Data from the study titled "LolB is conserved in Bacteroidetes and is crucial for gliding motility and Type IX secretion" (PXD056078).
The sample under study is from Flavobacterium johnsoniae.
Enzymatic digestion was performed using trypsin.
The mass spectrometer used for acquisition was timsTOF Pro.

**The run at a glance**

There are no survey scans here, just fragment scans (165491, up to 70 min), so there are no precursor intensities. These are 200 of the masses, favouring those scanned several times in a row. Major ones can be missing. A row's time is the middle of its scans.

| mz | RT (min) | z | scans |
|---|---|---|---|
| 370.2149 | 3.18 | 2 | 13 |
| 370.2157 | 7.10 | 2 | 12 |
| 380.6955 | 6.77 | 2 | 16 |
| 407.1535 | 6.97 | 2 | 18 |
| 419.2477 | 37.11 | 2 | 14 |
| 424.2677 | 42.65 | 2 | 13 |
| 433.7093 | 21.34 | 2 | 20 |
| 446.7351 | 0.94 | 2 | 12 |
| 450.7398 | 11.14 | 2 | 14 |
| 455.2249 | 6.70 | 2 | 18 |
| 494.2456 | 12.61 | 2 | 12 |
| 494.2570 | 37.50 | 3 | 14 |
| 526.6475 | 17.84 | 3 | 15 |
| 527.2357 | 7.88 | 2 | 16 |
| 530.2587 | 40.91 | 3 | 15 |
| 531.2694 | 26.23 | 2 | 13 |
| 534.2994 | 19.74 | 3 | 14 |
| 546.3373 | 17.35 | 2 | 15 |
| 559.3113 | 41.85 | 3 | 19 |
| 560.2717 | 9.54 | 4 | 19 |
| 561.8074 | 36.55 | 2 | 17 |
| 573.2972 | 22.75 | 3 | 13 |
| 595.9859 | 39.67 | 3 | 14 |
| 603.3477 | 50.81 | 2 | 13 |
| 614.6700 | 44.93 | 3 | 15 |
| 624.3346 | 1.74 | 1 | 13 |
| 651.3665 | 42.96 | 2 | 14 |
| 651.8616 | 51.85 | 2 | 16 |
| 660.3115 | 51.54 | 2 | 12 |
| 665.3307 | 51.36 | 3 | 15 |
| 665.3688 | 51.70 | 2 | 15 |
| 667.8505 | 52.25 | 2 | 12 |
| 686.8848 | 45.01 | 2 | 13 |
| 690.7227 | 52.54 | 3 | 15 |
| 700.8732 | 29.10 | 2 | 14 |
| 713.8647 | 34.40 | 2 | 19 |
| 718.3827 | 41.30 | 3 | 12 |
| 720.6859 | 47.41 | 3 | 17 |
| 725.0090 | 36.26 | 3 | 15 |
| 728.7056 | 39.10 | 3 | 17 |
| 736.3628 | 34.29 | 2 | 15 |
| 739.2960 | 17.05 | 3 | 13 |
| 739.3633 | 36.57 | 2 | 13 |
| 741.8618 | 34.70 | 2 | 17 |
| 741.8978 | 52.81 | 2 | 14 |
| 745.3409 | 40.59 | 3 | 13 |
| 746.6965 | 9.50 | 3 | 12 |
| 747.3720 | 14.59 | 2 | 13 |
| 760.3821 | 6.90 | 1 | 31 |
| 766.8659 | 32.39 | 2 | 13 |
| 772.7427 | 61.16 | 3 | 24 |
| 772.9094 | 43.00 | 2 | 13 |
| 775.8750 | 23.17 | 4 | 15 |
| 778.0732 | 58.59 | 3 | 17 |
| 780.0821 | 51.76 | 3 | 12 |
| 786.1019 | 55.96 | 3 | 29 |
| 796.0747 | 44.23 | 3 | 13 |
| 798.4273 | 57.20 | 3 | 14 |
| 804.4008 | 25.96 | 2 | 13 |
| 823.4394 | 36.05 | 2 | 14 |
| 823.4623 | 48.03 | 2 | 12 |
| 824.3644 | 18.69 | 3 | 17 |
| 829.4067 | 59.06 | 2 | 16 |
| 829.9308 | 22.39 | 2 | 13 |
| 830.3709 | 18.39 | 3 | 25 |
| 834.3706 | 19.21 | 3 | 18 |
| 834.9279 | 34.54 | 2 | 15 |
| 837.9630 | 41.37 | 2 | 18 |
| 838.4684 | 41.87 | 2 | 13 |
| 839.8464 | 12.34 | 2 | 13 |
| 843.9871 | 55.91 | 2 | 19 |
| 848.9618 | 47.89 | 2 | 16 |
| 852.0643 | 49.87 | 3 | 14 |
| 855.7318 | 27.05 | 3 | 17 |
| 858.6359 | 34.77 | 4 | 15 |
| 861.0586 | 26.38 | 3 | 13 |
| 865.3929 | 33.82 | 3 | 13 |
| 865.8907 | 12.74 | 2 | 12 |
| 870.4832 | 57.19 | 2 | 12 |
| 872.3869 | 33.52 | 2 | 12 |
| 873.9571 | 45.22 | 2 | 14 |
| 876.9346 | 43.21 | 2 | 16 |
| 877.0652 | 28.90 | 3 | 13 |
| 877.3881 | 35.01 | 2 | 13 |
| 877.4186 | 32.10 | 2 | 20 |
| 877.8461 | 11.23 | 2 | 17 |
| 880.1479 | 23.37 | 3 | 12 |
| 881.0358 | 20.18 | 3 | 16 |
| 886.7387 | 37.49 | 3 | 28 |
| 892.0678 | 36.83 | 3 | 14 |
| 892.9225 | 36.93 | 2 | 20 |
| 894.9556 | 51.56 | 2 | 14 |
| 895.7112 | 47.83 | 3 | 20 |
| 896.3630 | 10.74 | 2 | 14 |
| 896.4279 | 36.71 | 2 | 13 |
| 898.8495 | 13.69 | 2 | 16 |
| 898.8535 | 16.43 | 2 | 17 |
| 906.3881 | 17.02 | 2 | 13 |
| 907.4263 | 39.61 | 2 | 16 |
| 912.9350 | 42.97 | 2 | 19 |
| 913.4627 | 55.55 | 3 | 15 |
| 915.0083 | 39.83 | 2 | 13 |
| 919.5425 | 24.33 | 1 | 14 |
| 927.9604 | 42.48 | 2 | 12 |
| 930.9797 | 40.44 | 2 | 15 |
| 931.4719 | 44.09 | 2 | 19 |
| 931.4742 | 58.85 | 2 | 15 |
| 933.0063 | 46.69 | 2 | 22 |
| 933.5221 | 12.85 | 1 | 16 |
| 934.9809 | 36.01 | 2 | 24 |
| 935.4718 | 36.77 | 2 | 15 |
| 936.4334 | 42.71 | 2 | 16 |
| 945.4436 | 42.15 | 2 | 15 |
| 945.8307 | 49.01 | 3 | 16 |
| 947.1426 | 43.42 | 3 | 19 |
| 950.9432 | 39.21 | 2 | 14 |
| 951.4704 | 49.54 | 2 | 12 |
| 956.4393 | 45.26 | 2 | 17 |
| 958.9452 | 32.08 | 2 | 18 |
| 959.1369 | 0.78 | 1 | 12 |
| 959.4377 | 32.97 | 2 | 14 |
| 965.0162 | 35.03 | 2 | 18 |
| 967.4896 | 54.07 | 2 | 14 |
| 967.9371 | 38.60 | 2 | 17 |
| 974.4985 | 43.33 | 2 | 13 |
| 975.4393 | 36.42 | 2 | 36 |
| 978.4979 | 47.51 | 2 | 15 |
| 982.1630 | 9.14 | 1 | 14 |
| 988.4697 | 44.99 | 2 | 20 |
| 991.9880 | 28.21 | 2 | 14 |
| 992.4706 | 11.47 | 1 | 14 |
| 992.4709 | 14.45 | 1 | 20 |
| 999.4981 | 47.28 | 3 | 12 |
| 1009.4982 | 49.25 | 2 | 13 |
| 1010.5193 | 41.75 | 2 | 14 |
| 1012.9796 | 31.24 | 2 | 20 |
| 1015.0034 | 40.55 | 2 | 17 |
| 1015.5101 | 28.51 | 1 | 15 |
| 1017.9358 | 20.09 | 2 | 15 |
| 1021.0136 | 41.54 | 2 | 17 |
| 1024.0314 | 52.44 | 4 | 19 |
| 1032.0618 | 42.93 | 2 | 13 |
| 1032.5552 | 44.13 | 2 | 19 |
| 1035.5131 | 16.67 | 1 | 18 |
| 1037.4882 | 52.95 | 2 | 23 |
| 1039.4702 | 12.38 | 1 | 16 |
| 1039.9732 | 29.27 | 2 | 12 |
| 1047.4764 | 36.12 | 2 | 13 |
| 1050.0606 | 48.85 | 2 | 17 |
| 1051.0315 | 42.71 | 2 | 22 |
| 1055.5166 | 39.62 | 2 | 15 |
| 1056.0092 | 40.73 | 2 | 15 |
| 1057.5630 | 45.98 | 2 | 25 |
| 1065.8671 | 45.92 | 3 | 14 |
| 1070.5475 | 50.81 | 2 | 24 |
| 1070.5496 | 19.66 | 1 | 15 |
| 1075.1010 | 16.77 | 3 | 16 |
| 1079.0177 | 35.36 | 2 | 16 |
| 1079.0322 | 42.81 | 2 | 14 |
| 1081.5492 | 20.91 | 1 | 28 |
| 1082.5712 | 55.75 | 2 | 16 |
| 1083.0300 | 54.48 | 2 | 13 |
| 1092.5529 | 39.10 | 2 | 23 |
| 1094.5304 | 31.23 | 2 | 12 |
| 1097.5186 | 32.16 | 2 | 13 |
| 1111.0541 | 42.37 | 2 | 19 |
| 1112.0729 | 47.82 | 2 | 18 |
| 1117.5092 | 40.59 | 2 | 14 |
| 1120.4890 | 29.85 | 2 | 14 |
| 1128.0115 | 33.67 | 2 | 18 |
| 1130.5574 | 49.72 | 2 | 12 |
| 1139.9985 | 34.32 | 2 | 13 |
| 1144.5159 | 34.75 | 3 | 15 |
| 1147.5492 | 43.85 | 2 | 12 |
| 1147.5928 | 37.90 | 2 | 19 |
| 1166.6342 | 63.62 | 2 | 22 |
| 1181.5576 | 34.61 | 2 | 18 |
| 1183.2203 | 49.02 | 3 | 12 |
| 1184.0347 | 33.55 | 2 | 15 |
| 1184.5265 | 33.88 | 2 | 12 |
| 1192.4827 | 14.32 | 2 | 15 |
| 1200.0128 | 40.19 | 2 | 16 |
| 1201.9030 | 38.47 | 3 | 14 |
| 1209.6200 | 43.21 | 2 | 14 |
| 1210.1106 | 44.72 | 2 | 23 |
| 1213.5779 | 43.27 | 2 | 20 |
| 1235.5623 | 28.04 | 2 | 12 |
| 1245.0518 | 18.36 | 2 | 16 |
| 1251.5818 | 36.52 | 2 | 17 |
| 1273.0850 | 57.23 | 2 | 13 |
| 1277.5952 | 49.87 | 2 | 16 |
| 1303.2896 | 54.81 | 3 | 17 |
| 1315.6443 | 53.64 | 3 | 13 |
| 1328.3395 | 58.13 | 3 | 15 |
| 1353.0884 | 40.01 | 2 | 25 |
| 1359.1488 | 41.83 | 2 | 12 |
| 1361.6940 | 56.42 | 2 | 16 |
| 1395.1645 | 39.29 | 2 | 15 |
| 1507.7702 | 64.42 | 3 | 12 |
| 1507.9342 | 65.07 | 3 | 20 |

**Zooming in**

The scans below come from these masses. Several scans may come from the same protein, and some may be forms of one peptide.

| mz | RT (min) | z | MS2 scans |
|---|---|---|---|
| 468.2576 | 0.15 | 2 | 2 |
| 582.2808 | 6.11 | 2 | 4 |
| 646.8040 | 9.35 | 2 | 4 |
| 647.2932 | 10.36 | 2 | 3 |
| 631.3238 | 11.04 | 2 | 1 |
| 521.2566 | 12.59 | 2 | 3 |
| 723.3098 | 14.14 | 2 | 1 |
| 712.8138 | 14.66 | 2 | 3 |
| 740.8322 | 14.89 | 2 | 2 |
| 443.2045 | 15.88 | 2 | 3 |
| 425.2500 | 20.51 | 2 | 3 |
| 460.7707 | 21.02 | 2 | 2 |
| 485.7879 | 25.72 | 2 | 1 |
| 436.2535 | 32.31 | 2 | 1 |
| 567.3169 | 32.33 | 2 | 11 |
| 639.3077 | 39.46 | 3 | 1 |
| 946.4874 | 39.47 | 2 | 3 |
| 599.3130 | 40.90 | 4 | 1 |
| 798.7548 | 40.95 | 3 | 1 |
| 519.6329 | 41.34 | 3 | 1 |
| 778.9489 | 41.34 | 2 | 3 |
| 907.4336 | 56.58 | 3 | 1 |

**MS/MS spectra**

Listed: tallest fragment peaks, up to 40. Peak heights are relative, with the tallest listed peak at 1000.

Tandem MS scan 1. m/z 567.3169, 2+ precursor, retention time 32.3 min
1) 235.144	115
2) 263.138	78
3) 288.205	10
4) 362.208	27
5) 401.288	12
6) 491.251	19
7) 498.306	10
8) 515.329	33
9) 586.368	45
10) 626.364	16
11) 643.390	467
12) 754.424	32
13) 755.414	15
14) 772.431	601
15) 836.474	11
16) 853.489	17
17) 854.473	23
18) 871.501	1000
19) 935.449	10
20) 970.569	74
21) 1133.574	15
ID: YVVEGANLIR
Estimated confidence: secure
Ion assignments:
a2+: 235.144
b2+: 263.138
y2+: 288.205
b3+: 362.208
y3+: 401.288
b4+: 491.251
y4-NH3+: 498.306
y4+: 515.329
y5+: 586.368
y6-NH3+: 626.364
y6+: 643.390
y7-H2O+: 754.424
y7+: 772.431
y8-H2O+: 853.489
y8-NH3+: 854.473
y8+: 871.501
y9+: 970.569

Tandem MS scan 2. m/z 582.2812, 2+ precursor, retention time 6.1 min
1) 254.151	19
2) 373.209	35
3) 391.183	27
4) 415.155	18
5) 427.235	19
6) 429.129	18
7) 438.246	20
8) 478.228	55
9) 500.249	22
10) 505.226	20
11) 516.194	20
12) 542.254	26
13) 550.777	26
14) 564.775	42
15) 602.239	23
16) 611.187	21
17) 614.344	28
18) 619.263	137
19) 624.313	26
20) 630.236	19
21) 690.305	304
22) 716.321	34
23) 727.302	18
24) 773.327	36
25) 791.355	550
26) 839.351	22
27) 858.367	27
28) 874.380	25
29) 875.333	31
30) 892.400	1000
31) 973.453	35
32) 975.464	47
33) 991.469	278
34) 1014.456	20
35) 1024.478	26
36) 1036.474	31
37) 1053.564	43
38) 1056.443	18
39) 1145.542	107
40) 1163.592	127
ID: ATVTTANNDEK
Estimated confidence: secure
Ion assignments:
b3-H2O+: 254.151
b4+: 373.209
y3+: 391.183
int. ANND: 415.155
y4+: 505.226
y5-NH3+: 602.239
y5+: 619.263
y6+: 690.305
y7+: 791.355
y8+: 892.400
y9-H2O+: 973.453
y9+: 991.469

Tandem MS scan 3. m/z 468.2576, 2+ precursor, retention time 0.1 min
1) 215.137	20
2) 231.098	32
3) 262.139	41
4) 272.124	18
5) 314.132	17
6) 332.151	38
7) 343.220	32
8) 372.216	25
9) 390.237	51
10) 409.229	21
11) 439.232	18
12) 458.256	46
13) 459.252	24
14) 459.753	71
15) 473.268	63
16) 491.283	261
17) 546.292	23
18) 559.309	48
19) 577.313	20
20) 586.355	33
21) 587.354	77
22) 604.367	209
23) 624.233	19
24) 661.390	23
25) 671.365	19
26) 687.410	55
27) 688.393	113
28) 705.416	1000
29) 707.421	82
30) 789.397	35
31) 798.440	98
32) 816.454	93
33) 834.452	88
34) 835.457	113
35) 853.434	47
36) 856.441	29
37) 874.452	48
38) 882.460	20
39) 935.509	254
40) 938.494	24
ID: TETLTKDK
Estimated confidence: secure
Ion assignments:
int. TL: 215.137
b2+: 231.098
y2+: 262.139
b3-H2O+: 314.132
b3+: 332.151
y3+: 390.237
parent-H2O++: 459.252
y4-H2O+: 473.268
y4+: 491.283
y5-H2O+: 586.355
y5+: 604.367
y6-H2O+: 687.410
y6-NH3+: 688.393
y6+: 705.416
b7+: 789.397
y7-H2O+: 816.454
y7+: 834.452
parent+: 935.509

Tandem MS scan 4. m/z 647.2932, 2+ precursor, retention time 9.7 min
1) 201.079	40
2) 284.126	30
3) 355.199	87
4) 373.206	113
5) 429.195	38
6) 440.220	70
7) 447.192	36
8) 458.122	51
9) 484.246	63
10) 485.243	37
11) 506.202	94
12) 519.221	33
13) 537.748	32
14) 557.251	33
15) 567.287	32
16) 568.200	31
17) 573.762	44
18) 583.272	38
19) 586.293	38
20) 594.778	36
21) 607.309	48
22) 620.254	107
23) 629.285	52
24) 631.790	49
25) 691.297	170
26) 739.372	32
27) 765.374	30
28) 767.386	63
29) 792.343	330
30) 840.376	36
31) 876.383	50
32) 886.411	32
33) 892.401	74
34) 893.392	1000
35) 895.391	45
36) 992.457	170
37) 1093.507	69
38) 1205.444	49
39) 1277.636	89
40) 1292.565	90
ID: EATVTTANN(deam)DEK
Estimated confidence: favoured
Lower-ranked matches: EATVTTAN(deam)NDEK [outside chance]
Too few site-determining ions to place the modification firmly.
Ion assignments, taking the likeliest candidate:
b3-H2O+: 284.126
y8++: 447.192
b5-H2O+: 484.246
y4+: 506.202
y11-H2O++: 573.762
y5+: 620.254
y6+: 691.297
y7+: 792.343
y8+: 893.392
y9+: 992.457
y10+: 1093.507

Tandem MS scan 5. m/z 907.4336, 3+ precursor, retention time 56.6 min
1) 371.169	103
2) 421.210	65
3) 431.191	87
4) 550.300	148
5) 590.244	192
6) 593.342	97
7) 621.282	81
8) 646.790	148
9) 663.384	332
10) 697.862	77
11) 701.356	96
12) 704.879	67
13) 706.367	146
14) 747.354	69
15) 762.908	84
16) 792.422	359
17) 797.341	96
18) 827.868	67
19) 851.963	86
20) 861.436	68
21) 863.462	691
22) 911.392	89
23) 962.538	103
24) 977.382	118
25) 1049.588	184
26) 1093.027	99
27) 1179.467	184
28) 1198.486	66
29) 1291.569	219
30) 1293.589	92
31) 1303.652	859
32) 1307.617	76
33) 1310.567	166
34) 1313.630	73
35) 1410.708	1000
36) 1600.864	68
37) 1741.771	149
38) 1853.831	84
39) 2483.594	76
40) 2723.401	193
ID: TTWFMEDAQSLPTYSVAEIQAGFK
Estimated confidence: probable
Ion assignments:
b3-H2O+: 371.169
int. YSVA: 421.210
y5+: 550.300
y6+: 663.384
y7+: 792.422
y16-NH3++: 861.436
y8+: 863.462
y9+: 962.538
y20++: 1093.027
b10-H2O+: 1179.467
b11+: 1310.567
y13+: 1410.708
b15-NH3+: 1741.771

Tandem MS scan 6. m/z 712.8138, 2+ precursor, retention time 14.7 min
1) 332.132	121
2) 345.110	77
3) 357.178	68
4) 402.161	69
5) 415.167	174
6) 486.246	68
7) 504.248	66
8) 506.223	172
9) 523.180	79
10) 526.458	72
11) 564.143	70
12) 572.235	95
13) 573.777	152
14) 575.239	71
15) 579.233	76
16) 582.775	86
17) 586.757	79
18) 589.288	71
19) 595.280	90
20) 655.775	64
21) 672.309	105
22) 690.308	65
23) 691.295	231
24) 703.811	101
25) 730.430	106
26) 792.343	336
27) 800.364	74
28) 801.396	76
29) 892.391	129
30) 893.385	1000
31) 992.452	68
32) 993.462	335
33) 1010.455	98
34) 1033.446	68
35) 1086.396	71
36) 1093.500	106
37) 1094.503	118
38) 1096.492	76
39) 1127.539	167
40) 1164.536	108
ID: MEATVTTAN(deam)NDEK
Estimated confidence: uncertain
Lower-ranked matches: MEATVTTANN(deam)DEK [uncertain]
Too few site-determining ions to place the modification firmly.
Ion assignments, taking the likeliest candidate:
b3+: 332.132
int. TAN(deam)N: 402.161
b4-H2O+: 415.167
y11-H2O++: 573.777
y11++: 582.775
y6+: 691.295
parent-H2O++: 703.811
y7+: 792.343
y8+: 893.385
y9+: 992.452
y10+: 1093.500
y10+ iso1: 1094.503
y11+: 1164.536

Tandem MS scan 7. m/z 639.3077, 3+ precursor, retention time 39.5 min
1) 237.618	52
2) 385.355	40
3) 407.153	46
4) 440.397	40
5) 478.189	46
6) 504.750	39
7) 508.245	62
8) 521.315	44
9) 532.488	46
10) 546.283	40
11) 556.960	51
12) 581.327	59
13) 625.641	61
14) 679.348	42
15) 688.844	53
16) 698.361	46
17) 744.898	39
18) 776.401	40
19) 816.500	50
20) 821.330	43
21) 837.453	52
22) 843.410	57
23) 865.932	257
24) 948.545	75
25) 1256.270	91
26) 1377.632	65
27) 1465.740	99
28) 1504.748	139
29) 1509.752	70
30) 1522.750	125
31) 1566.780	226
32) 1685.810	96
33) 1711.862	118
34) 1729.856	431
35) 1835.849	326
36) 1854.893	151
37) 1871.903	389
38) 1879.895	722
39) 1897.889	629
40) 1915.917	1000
ID: GEYGAVETHGGSLLQFVK and an aluminium ion in place of three protons (+23.958 Da), position not fixed by the fragments
Estimated confidence: uncertain
Ion assignments:
b4+: 407.153
b5+: 478.189
y7-H2O+: 816.500
y9+: 948.545
y14+: 1509.752
y15+: 1566.780
y16+: 1729.856

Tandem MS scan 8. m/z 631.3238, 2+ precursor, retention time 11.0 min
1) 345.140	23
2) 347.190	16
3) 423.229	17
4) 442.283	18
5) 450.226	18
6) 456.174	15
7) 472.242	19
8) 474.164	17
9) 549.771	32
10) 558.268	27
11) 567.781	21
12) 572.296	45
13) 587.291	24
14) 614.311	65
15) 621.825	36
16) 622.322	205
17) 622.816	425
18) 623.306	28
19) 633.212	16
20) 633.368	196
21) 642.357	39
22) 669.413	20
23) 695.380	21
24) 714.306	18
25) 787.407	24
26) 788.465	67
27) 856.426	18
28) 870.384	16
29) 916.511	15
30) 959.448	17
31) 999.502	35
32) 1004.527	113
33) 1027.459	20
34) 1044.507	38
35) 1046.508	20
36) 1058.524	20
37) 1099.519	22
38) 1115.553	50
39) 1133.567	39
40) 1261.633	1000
ID: QESETRLAEAK
Estimated confidence: secure
Ion assignments:
b3+: 345.140
y3+: 347.190
b4-H2O+: 456.174
b10++: 558.268
parent-H2O++: 622.322
parent-NH3++: 622.816
y6-H2O+: 669.413
b6-NH3+: 714.306
y7+: 788.465
y9+: 1004.527
b9-NH3+: 1027.459
b9+: 1044.507
b10+: 1115.553
y10+: 1133.567
parent+: 1261.633

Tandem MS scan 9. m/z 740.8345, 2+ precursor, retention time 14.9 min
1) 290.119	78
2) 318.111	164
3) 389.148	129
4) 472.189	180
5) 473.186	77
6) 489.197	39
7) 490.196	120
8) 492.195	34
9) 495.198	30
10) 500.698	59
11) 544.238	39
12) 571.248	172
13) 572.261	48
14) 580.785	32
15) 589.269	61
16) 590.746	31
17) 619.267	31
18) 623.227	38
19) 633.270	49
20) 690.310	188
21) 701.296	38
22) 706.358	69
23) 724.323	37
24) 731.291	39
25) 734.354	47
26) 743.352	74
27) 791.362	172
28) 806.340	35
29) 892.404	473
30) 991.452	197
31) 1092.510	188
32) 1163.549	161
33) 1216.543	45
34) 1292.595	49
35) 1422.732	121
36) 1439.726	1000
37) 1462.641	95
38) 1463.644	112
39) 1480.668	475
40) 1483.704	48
Relative to scan 2, the neutral mass is about 317.11 Da heavier. Shared peaks include scan 2's y5+ and y8+. Shifted by that mass: scan 2's b4+ to 690.310 (b6+ here).
ID: (cam)-MEATVTTANNDEK
Estimated confidence: favoured
Lower-ranked matches: M(cam)EATVTTANNDEK [outside chance]
Too few site-determining ions to place the modification firmly.
Ion assignments, taking the likeliest candidate:
a2+: 290.119
b2+: 318.111
b3+: 389.148
b4-H2O+: 472.189
b4+: 490.196
b5-H2O+: 571.248
b5+: 589.269
y5+: 619.267
b6+: 690.310
b7+: 791.362
y8+: 892.404
y10+: 1092.510
y11+: 1163.549
y12+: 1292.595

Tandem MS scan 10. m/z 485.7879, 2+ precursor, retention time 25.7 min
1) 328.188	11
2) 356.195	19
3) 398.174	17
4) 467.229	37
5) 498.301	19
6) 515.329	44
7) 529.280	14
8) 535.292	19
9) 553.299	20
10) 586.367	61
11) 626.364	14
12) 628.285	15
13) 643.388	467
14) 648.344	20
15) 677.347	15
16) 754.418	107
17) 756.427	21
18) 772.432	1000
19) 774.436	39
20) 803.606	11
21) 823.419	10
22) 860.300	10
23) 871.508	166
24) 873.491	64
Relative to scan 1, the neutral mass is about 163.06 Da lighter. The peaks in common include that scan's y4+, y5+, y6+, y7+ and y8+. Shifted by that mass: scan 1's b4+ to 328.188 (b3+ here).
ID: VVEGANLIR
Estimated confidence: secure
Ion assignments:
b3+: 328.188
int. GANL: 356.195
y4-NH3+: 498.301
y4+: 515.329
y5+: 586.367
y6-NH3+: 626.364
y6+: 643.388
y7-H2O+: 754.418
y7+: 772.432
y8+: 871.508

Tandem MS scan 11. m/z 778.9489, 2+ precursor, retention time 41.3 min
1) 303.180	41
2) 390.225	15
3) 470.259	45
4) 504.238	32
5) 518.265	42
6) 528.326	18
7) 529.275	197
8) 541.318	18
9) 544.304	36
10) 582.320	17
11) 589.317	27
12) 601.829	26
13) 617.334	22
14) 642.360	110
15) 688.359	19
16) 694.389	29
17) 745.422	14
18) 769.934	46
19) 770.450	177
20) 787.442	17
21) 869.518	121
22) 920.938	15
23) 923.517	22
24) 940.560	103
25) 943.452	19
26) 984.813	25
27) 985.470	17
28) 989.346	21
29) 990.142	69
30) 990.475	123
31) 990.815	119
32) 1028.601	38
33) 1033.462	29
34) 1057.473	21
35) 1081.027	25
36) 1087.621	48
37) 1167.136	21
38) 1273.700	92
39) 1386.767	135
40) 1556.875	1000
ID: VALADFAVKLPEQR
Estimated confidence: secure
Ion assignments:
y2+: 303.180
b5+: 470.259
y4+: 529.275
y10++: 601.829
b6+: 617.334
y5+: 642.360
b7+: 688.359
parent-H2O++: 769.934
y6+: 770.450
b8+: 787.442
y7+: 869.518
y8-NH3+: 923.517
y8+: 940.560
b10+: 1028.601
y9+: 1087.621
y11+: 1273.700
y12+: 1386.767
parent+: 1556.875

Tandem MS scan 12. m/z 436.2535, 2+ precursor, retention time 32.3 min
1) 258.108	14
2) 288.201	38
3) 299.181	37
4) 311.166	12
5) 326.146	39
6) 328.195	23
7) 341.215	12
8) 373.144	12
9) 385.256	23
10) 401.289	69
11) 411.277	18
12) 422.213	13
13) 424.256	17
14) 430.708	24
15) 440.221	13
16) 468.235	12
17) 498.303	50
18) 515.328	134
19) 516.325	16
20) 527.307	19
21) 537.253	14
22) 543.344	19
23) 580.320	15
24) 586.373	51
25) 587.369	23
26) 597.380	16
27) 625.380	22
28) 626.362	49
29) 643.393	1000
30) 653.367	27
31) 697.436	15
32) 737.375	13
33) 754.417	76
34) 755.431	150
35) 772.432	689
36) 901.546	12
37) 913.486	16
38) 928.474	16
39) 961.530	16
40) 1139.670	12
Compared with scan 10, this peptide measures about 99.07 Da lighter. The peaks in common include scan 10's y4+, y5+, y6+ and y7+.
ID: VEGANLIR
Estimated confidence: secure
Ion assignments:
int. EGA: 258.108
y2+: 288.201
y3+: 401.289
y4-NH3+: 498.303
y4+: 515.328
y5+: 586.373
y6-NH3+: 626.362
y6+: 643.393
y7-H2O+: 754.417
y7+: 772.432

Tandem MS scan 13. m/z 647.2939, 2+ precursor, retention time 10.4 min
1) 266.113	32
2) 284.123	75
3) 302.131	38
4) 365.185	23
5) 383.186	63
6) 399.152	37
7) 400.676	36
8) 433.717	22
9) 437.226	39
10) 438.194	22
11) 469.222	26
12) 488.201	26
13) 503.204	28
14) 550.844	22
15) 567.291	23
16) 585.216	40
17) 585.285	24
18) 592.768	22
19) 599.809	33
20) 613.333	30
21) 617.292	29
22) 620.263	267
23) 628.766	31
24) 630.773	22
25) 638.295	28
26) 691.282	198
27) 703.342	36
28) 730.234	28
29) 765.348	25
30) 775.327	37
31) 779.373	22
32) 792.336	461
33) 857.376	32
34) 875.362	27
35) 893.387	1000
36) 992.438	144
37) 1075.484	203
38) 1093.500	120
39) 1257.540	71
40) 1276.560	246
ID: EATVTTAN(deam)NDEK
Estimated confidence: favoured
Lower-ranked matches: EATVTTANN(deam)DEK [outside chance]
Too few site-determining ions to place the modification firmly.
Ion assignments, taking the likeliest candidate:
b3-H2O+: 284.123
b3+: 302.131
b4-H2O+: 383.186
y8-H2O++: 438.194
y4-NH3+: 488.201
b6-H2O+: 585.285
y5+: 620.263
parent-H2O++: 638.295
y6+: 691.282
y7+: 792.336
y8-H2O+: 875.362
y8+: 893.387
y9+: 992.438
y10-H2O+: 1075.484
y10+: 1093.500

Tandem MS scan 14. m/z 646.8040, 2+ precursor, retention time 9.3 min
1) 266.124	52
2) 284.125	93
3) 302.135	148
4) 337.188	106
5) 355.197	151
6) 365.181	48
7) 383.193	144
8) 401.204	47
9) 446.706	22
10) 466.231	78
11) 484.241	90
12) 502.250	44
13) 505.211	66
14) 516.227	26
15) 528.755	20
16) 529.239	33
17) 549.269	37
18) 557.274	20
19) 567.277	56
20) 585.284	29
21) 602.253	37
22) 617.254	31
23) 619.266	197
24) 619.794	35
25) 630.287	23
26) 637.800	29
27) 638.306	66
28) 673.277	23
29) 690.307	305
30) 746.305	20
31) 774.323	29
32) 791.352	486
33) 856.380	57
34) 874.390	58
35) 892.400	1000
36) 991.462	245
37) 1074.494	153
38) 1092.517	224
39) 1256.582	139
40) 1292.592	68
Against scan 2, this peptide measures about 129.05 Da heavier. The peaks in common include that scan's y5+, y6+, y7+, y8+ and y9+. Moved by the same mass: that scan's b4+ to 502.250 (b5+ here).
ID: EATVTTANNDEK
Estimated confidence: secure
Ion assignments:
b3-H2O+: 284.125
b3+: 302.135
b4-H2O+: 383.193
b4+: 401.204
y8++: 446.706
b5-H2O+: 484.241
b5+: 502.250
b6-H2O+: 585.284
y5+: 619.266
parent-H2O++: 637.800
y6-NH3+: 673.277
y6+: 690.307
y7-NH3+: 774.323
y7+: 791.352
y8-H2O+: 874.390
y8+: 892.400
y9+: 991.462
y10-H2O+: 1074.494
y10+: 1092.517
parent+: 1292.592

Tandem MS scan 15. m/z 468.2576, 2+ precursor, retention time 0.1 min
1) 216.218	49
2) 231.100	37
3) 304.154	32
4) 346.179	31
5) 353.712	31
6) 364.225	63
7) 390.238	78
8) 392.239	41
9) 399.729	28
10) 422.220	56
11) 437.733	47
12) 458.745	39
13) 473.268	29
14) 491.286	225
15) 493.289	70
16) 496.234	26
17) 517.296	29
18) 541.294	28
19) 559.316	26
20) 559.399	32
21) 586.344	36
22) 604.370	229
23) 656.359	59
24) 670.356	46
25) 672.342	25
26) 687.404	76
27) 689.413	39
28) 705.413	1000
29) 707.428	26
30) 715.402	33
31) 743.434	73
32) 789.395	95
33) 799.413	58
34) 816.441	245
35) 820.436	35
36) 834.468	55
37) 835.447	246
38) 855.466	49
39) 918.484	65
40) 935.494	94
The same precursor as scan 3 and at about the same time. Recurring here: scan 3's b2+, b7+, y3+, y4+, y5+, y6+ and y7+.
ID: TETLTKDK
Estimated confidence: secure
Ion assignments:
b2+: 231.100
a3+: 304.154
y3+: 390.238
y4-H2O+: 473.268
y4+: 491.286
y5+: 604.370
b6-H2O+: 656.359
y6-H2O+: 687.404
y6+: 705.413
b7+: 789.395
y7-H2O+: 816.441
y7+: 834.468

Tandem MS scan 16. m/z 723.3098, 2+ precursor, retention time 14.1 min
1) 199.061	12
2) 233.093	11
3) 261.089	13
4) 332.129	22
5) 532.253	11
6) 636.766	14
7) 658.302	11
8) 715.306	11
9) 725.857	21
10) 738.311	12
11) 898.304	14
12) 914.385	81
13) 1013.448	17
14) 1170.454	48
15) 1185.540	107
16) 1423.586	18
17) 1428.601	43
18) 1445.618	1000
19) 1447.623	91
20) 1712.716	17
ID: MEATVTTANNDEK and a sodium ion in place of a proton (+21.982 Da), position not fixed by the fragments
Estimated confidence: uncertain
Ion assignments:
a2+: 233.093
b2+: 261.089
b3+: 332.129
b5+: 532.253
y8+: 914.385
y9+: 1013.448
b11+: 1170.454
y11+: 1185.540
parent+: 1445.618

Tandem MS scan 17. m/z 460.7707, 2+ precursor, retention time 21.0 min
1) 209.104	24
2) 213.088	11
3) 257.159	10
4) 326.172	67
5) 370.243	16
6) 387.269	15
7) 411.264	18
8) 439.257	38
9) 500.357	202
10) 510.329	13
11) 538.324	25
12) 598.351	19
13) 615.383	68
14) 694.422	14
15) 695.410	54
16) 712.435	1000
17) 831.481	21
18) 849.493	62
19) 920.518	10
ID: AHPDLLVR
Estimated confidence: secure
Ion assignments:
b2+: 209.104
int. PD: 213.088
y2-NH3+: 257.159
int. PDL: 326.172
y3-NH3+: 370.243
y3+: 387.269
int. PDLL: 439.257
y4+: 500.357
int. PDLLV: 538.324
y5-NH3+: 598.351
y5+: 615.383
y6-H2O+: 694.422
y6-NH3+: 695.410
y6+: 712.435
y7-H2O+: 831.481
y7+: 849.493

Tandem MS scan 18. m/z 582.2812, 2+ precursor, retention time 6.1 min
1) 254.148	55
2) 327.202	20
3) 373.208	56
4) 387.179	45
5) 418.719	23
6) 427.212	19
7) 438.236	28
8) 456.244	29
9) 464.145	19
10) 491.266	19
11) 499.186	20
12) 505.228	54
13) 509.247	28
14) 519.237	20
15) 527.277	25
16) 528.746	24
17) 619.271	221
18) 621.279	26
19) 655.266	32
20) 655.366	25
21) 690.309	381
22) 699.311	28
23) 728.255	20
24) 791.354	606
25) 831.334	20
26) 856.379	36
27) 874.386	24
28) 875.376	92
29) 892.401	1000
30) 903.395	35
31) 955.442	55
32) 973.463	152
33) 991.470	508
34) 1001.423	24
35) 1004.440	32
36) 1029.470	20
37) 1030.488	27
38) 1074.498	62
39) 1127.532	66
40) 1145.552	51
The same precursor as scan 2 and at about the same time. Shared peaks include scan 2's b4+, y4+, y5+, y6+, y7+, y8+ and y9+.
ID: ATVTTANNDEK
Estimated confidence: secure
Ion assignments:
b3-H2O+: 254.148
b4+: 373.208
y7-H2O++: 387.179
b5-H2O+: 456.244
y4+: 505.228
b6-H2O+: 527.277
y5+: 619.271
y6+: 690.309
y7+: 791.354
y8-H2O+: 874.386
y8-NH3+: 875.376
y8+: 892.401
y9-H2O+: 973.463
y9+: 991.470
y10-H2O+: 1074.498

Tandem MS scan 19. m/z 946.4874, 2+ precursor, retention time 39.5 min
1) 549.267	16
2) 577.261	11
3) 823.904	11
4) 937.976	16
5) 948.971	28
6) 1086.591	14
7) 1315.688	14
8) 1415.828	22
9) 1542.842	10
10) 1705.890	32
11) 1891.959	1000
ID: GEYGAVETHGGSLLQFVK
Estimated confidence: uncertain
Ion assignments:
a6+: 549.267
b6+: 577.261
b16++: 823.904
parent-NH3++: 937.976
y12+: 1315.688
y15+: 1542.842
y16+: 1705.890
parent+: 1891.959

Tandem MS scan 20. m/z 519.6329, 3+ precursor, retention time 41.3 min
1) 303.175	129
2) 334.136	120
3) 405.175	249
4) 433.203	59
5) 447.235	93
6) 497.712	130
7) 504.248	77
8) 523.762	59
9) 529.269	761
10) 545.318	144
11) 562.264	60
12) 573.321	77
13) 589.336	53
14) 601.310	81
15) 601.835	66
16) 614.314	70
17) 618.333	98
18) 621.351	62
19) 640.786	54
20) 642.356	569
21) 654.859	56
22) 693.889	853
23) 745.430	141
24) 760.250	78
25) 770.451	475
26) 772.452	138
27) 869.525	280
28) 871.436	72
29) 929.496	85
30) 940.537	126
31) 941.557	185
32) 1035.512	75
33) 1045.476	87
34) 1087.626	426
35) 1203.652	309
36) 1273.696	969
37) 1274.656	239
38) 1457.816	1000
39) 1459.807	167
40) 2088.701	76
The same neutral mass as scan 11, in a different charge state and at about the same time. Recurring here: scan 11's y2+, y4+, y5+, y6+, y7+, y9+, y10++ and y11+.
ID: VALADFAVKLPEQR
Estimated confidence: secure
Ion assignments:
y2+: 303.175
int. ADFA: 405.175
y4+: 529.269
y10++: 601.835
y5+: 642.356
y12++: 693.889
y6+: 770.451
y7+: 869.525
y9+: 1087.626
y11+: 1273.696
y13+: 1457.816

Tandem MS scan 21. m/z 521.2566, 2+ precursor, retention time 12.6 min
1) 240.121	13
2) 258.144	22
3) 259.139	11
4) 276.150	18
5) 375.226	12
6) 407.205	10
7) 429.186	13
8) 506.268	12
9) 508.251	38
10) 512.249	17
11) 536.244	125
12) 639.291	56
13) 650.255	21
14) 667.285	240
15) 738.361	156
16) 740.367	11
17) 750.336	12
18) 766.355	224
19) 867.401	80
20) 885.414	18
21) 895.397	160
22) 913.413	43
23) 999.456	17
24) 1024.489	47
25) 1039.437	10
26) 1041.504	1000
ID: RSYEMVEK
Estimated confidence: secure
Ion assignments:
y2-H2O+: 258.144
y2+: 276.150
y3+: 375.226
b3+: 407.205
y4+: 506.268
a4+: 508.251
parent-H2O++: 512.249
b4+: 536.244
a5+: 639.291
b5-NH3+: 650.255
b5+: 667.285
a6+: 738.361
b6+: 766.355
y7-H2O+: 867.401
y7+: 885.414
b7+: 895.397
parent+: 1041.504

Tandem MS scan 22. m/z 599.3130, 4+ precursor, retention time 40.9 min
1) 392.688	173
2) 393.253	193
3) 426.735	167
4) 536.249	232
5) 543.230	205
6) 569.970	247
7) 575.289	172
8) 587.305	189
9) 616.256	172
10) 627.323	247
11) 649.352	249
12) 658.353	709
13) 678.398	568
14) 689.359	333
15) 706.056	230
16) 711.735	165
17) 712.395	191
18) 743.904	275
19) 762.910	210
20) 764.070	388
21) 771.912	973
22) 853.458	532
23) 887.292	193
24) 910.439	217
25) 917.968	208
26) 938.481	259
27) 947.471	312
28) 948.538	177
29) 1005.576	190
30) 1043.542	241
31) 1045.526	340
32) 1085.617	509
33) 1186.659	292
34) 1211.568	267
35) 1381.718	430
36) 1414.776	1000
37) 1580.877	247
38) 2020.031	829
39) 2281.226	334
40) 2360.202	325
ID: NFIKGEYGAVETHGGSLLQFVK
Estimated confidence: probable
Ion assignments:
y3+: 393.253
y12-H2O++: 649.352
y12++: 658.353
b6+: 689.359
y15-H2O++: 762.910
y15++: 771.912
y16++: 853.458
y17++: 917.968
y9+: 948.538
y10+: 1085.617
y11+: 1186.659
y13+: 1414.776
y19+: 2020.031

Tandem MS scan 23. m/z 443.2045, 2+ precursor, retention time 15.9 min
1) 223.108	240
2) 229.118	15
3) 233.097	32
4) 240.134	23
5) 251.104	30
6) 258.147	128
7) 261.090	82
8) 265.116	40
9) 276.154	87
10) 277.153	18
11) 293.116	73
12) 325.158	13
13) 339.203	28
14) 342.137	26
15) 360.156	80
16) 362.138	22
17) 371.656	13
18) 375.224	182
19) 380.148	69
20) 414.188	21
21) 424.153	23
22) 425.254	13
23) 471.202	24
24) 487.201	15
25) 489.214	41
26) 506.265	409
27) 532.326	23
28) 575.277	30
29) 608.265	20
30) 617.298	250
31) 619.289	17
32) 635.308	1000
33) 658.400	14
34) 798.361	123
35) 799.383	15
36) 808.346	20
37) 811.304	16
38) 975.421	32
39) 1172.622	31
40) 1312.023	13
Against scan 21, this peptide measures about 156.10 Da lighter. Shared peaks include that scan's y2+, y3+ and y4+. Moved by the same mass: scan 21's b3+ to 251.104 (b2+ here), b4+ to 380.148 (b3+ here).
ID: SYEMVEK
Estimated confidence: secure
Ion assignments:
a2+: 223.108
int. VE: 229.118
int. EM-CO: 233.097
b2+: 251.104
y2-H2O+: 258.147
int. EM: 261.090
y2+: 276.154
int. YE: 293.116
b3-H2O+: 362.138
y3+: 375.224
b3+: 380.148
int. YEM: 424.153
y4+: 506.265
y5-H2O+: 617.298
y5+: 635.308
y6+: 798.361

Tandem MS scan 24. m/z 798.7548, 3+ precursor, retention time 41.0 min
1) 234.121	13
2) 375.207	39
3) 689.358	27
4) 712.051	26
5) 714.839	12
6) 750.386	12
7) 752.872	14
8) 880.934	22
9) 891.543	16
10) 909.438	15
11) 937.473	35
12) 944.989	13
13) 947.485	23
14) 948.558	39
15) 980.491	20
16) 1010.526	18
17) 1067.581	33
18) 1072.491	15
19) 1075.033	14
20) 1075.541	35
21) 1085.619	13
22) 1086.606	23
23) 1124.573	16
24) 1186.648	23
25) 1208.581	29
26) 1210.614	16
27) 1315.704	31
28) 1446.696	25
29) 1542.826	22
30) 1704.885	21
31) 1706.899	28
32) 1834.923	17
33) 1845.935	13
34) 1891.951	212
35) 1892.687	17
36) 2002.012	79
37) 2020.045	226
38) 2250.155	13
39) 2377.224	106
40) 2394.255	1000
Same neutral mass as scan 22, at another charge and at about the same time. Shared peaks include scan 22's b6+, y9+, y10+, y11+ and y19+.
ID: NFIKGEYGAVETHGGSLLQFVK
Estimated confidence: secure
Ion assignments:
a2+: 234.121
b3+: 375.207
b6+: 689.358
b13-H2O++: 714.839
b17++: 880.934
y8+: 891.543
b8+: 909.438
b18++: 937.473
y9+: 948.558
b9+: 980.491
y19++: 1010.526
y10-H2O+: 1067.581
b20++: 1075.033
b20++ iso1: 1075.541
y10+: 1085.619
b21++: 1124.573
y11+: 1186.648
b11+: 1208.581
y12+: 1315.704
b13+: 1446.696
y15+: 1542.826
y17+: 1834.923
y18+: 1891.951
b19+: 2002.012
y19+: 2020.045
parent+: 2394.255

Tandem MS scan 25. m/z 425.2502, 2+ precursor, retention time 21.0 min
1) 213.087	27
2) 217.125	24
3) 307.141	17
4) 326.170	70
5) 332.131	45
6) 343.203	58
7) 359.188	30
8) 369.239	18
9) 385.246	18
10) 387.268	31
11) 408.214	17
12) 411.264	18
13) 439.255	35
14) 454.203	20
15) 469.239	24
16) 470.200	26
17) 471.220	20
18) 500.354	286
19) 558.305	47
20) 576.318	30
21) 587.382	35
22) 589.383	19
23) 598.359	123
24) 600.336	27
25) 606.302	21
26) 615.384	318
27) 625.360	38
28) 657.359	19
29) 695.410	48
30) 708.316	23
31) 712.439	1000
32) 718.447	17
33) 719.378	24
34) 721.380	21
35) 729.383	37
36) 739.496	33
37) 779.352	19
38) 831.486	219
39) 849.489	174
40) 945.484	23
Relative to scan 17, this peptide measures about 71.04 Da lighter. Recurring here: that scan's y3+, y4+, y5+ and y6+.
ID: HPDLLVR
Estimated confidence: secure
Ion assignments:
int. PD: 213.087
int. PDL: 326.170
b3-H2O+: 332.131
y3+: 387.268
int. PDLL: 439.255
y4+: 500.354
b5-H2O+: 558.305
b5+: 576.318
y5-NH3+: 598.359
y5+: 615.384
b6-H2O+: 657.359
y6-NH3+: 695.410
y6+: 712.439

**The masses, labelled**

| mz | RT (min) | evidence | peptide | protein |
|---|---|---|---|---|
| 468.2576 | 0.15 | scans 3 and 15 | TETLTKDK | Cytochrome c oxidase, subunit III (A5FJD2) |
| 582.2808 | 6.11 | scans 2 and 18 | ATVTTANNDEK | Cytochrome c oxidase, subunit III (A5FJD2) |
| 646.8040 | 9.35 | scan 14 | EATVTTANNDEK | Cytochrome c oxidase, subunit III (A5FJD2) |
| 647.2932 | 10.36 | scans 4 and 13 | EATVTTANN(deam)DEK (site uncertain) | Cytochrome c oxidase, subunit III (A5FJD2) |
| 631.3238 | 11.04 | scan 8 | QESETRLAEAK | Cytochrome c oxidase, subunit III (A5FJD2) |
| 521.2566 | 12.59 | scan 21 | RSYEMVEK | Cytochrome c oxidase, subunit III (A5FJD2) |
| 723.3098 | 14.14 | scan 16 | MEATVTTANNDEK with a sodium ion in place of a proton (+21.982 Da); the site is not settled (only a guess) | Cytochrome c oxidase, subunit III (A5FJD2), if the peptide is right |
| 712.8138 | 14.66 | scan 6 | MEATVTTAN(deam)NDEK (site uncertain) | Cytochrome c oxidase, subunit III (A5FJD2) |
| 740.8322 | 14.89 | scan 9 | (cam)-MEATVTTANNDEK (site uncertain) | Cytochrome c oxidase, subunit III (A5FJD2) |
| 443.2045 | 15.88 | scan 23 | SYEMVEK | Cytochrome c oxidase, subunit III (A5FJD2) |
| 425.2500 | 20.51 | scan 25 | HPDLLVR | Cytochrome c oxidase, subunit III (A5FJD2) |
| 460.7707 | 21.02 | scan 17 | AHPDLLVR | Cytochrome c oxidase, subunit III (A5FJD2) |
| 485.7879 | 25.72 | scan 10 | VVEGANLIR | Cytochrome c oxidase, subunit III (A5FJD2) |
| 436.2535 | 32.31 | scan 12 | VEGANLIR | Cytochrome c oxidase, subunit III (A5FJD2) |
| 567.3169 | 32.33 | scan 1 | YVVEGANLIR | Cytochrome c oxidase, subunit III (A5FJD2) |
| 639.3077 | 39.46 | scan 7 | GEYGAVETHGGSLLQFVK with an aluminium ion in place of three protons (+23.958 Da) (unlocalised) (only a guess) | Cytochrome c oxidase, subunit III (A5FJD2), if the peptide is right |
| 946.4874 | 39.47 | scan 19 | GEYGAVETHGGSLLQFVK (uncertain) | Cytochrome c oxidase, subunit III (A5FJD2), if the peptide is right |
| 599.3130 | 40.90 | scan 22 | NFIKGEYGAVETHGGSLLQFVK | Cytochrome c oxidase, subunit III (A5FJD2) |
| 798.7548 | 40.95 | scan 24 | NFIKGEYGAVETHGGSLLQFVK | Cytochrome c oxidase, subunit III (A5FJD2) |
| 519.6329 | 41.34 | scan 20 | VALADFAVKLPEQR | Cytochrome c oxidase, subunit III (A5FJD2) |
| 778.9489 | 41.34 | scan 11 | VALADFAVKLPEQR | Cytochrome c oxidase, subunit III (A5FJD2) |
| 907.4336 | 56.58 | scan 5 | TTWFMEDAQSLPTYSVAEIQAGFK | Cytochrome c oxidase, subunit III (A5FJD2) |

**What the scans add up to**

- Scans 1, 2, 3, 4, 5, 6, 8, 9, 10, 11, 12, 13, 14, 15, 17, 18, 20, 21, 22, 23, 24 and 25: 15 peptides of Cytochrome c oxidase, subunit III (Fjoh_1660, A5FJD2). These scans cover residues 1-13, 138-159, 165-178, 186-225, 233-253 and 299-306 of its 328 residues. Scans 7, 16 and 19 may belong here too.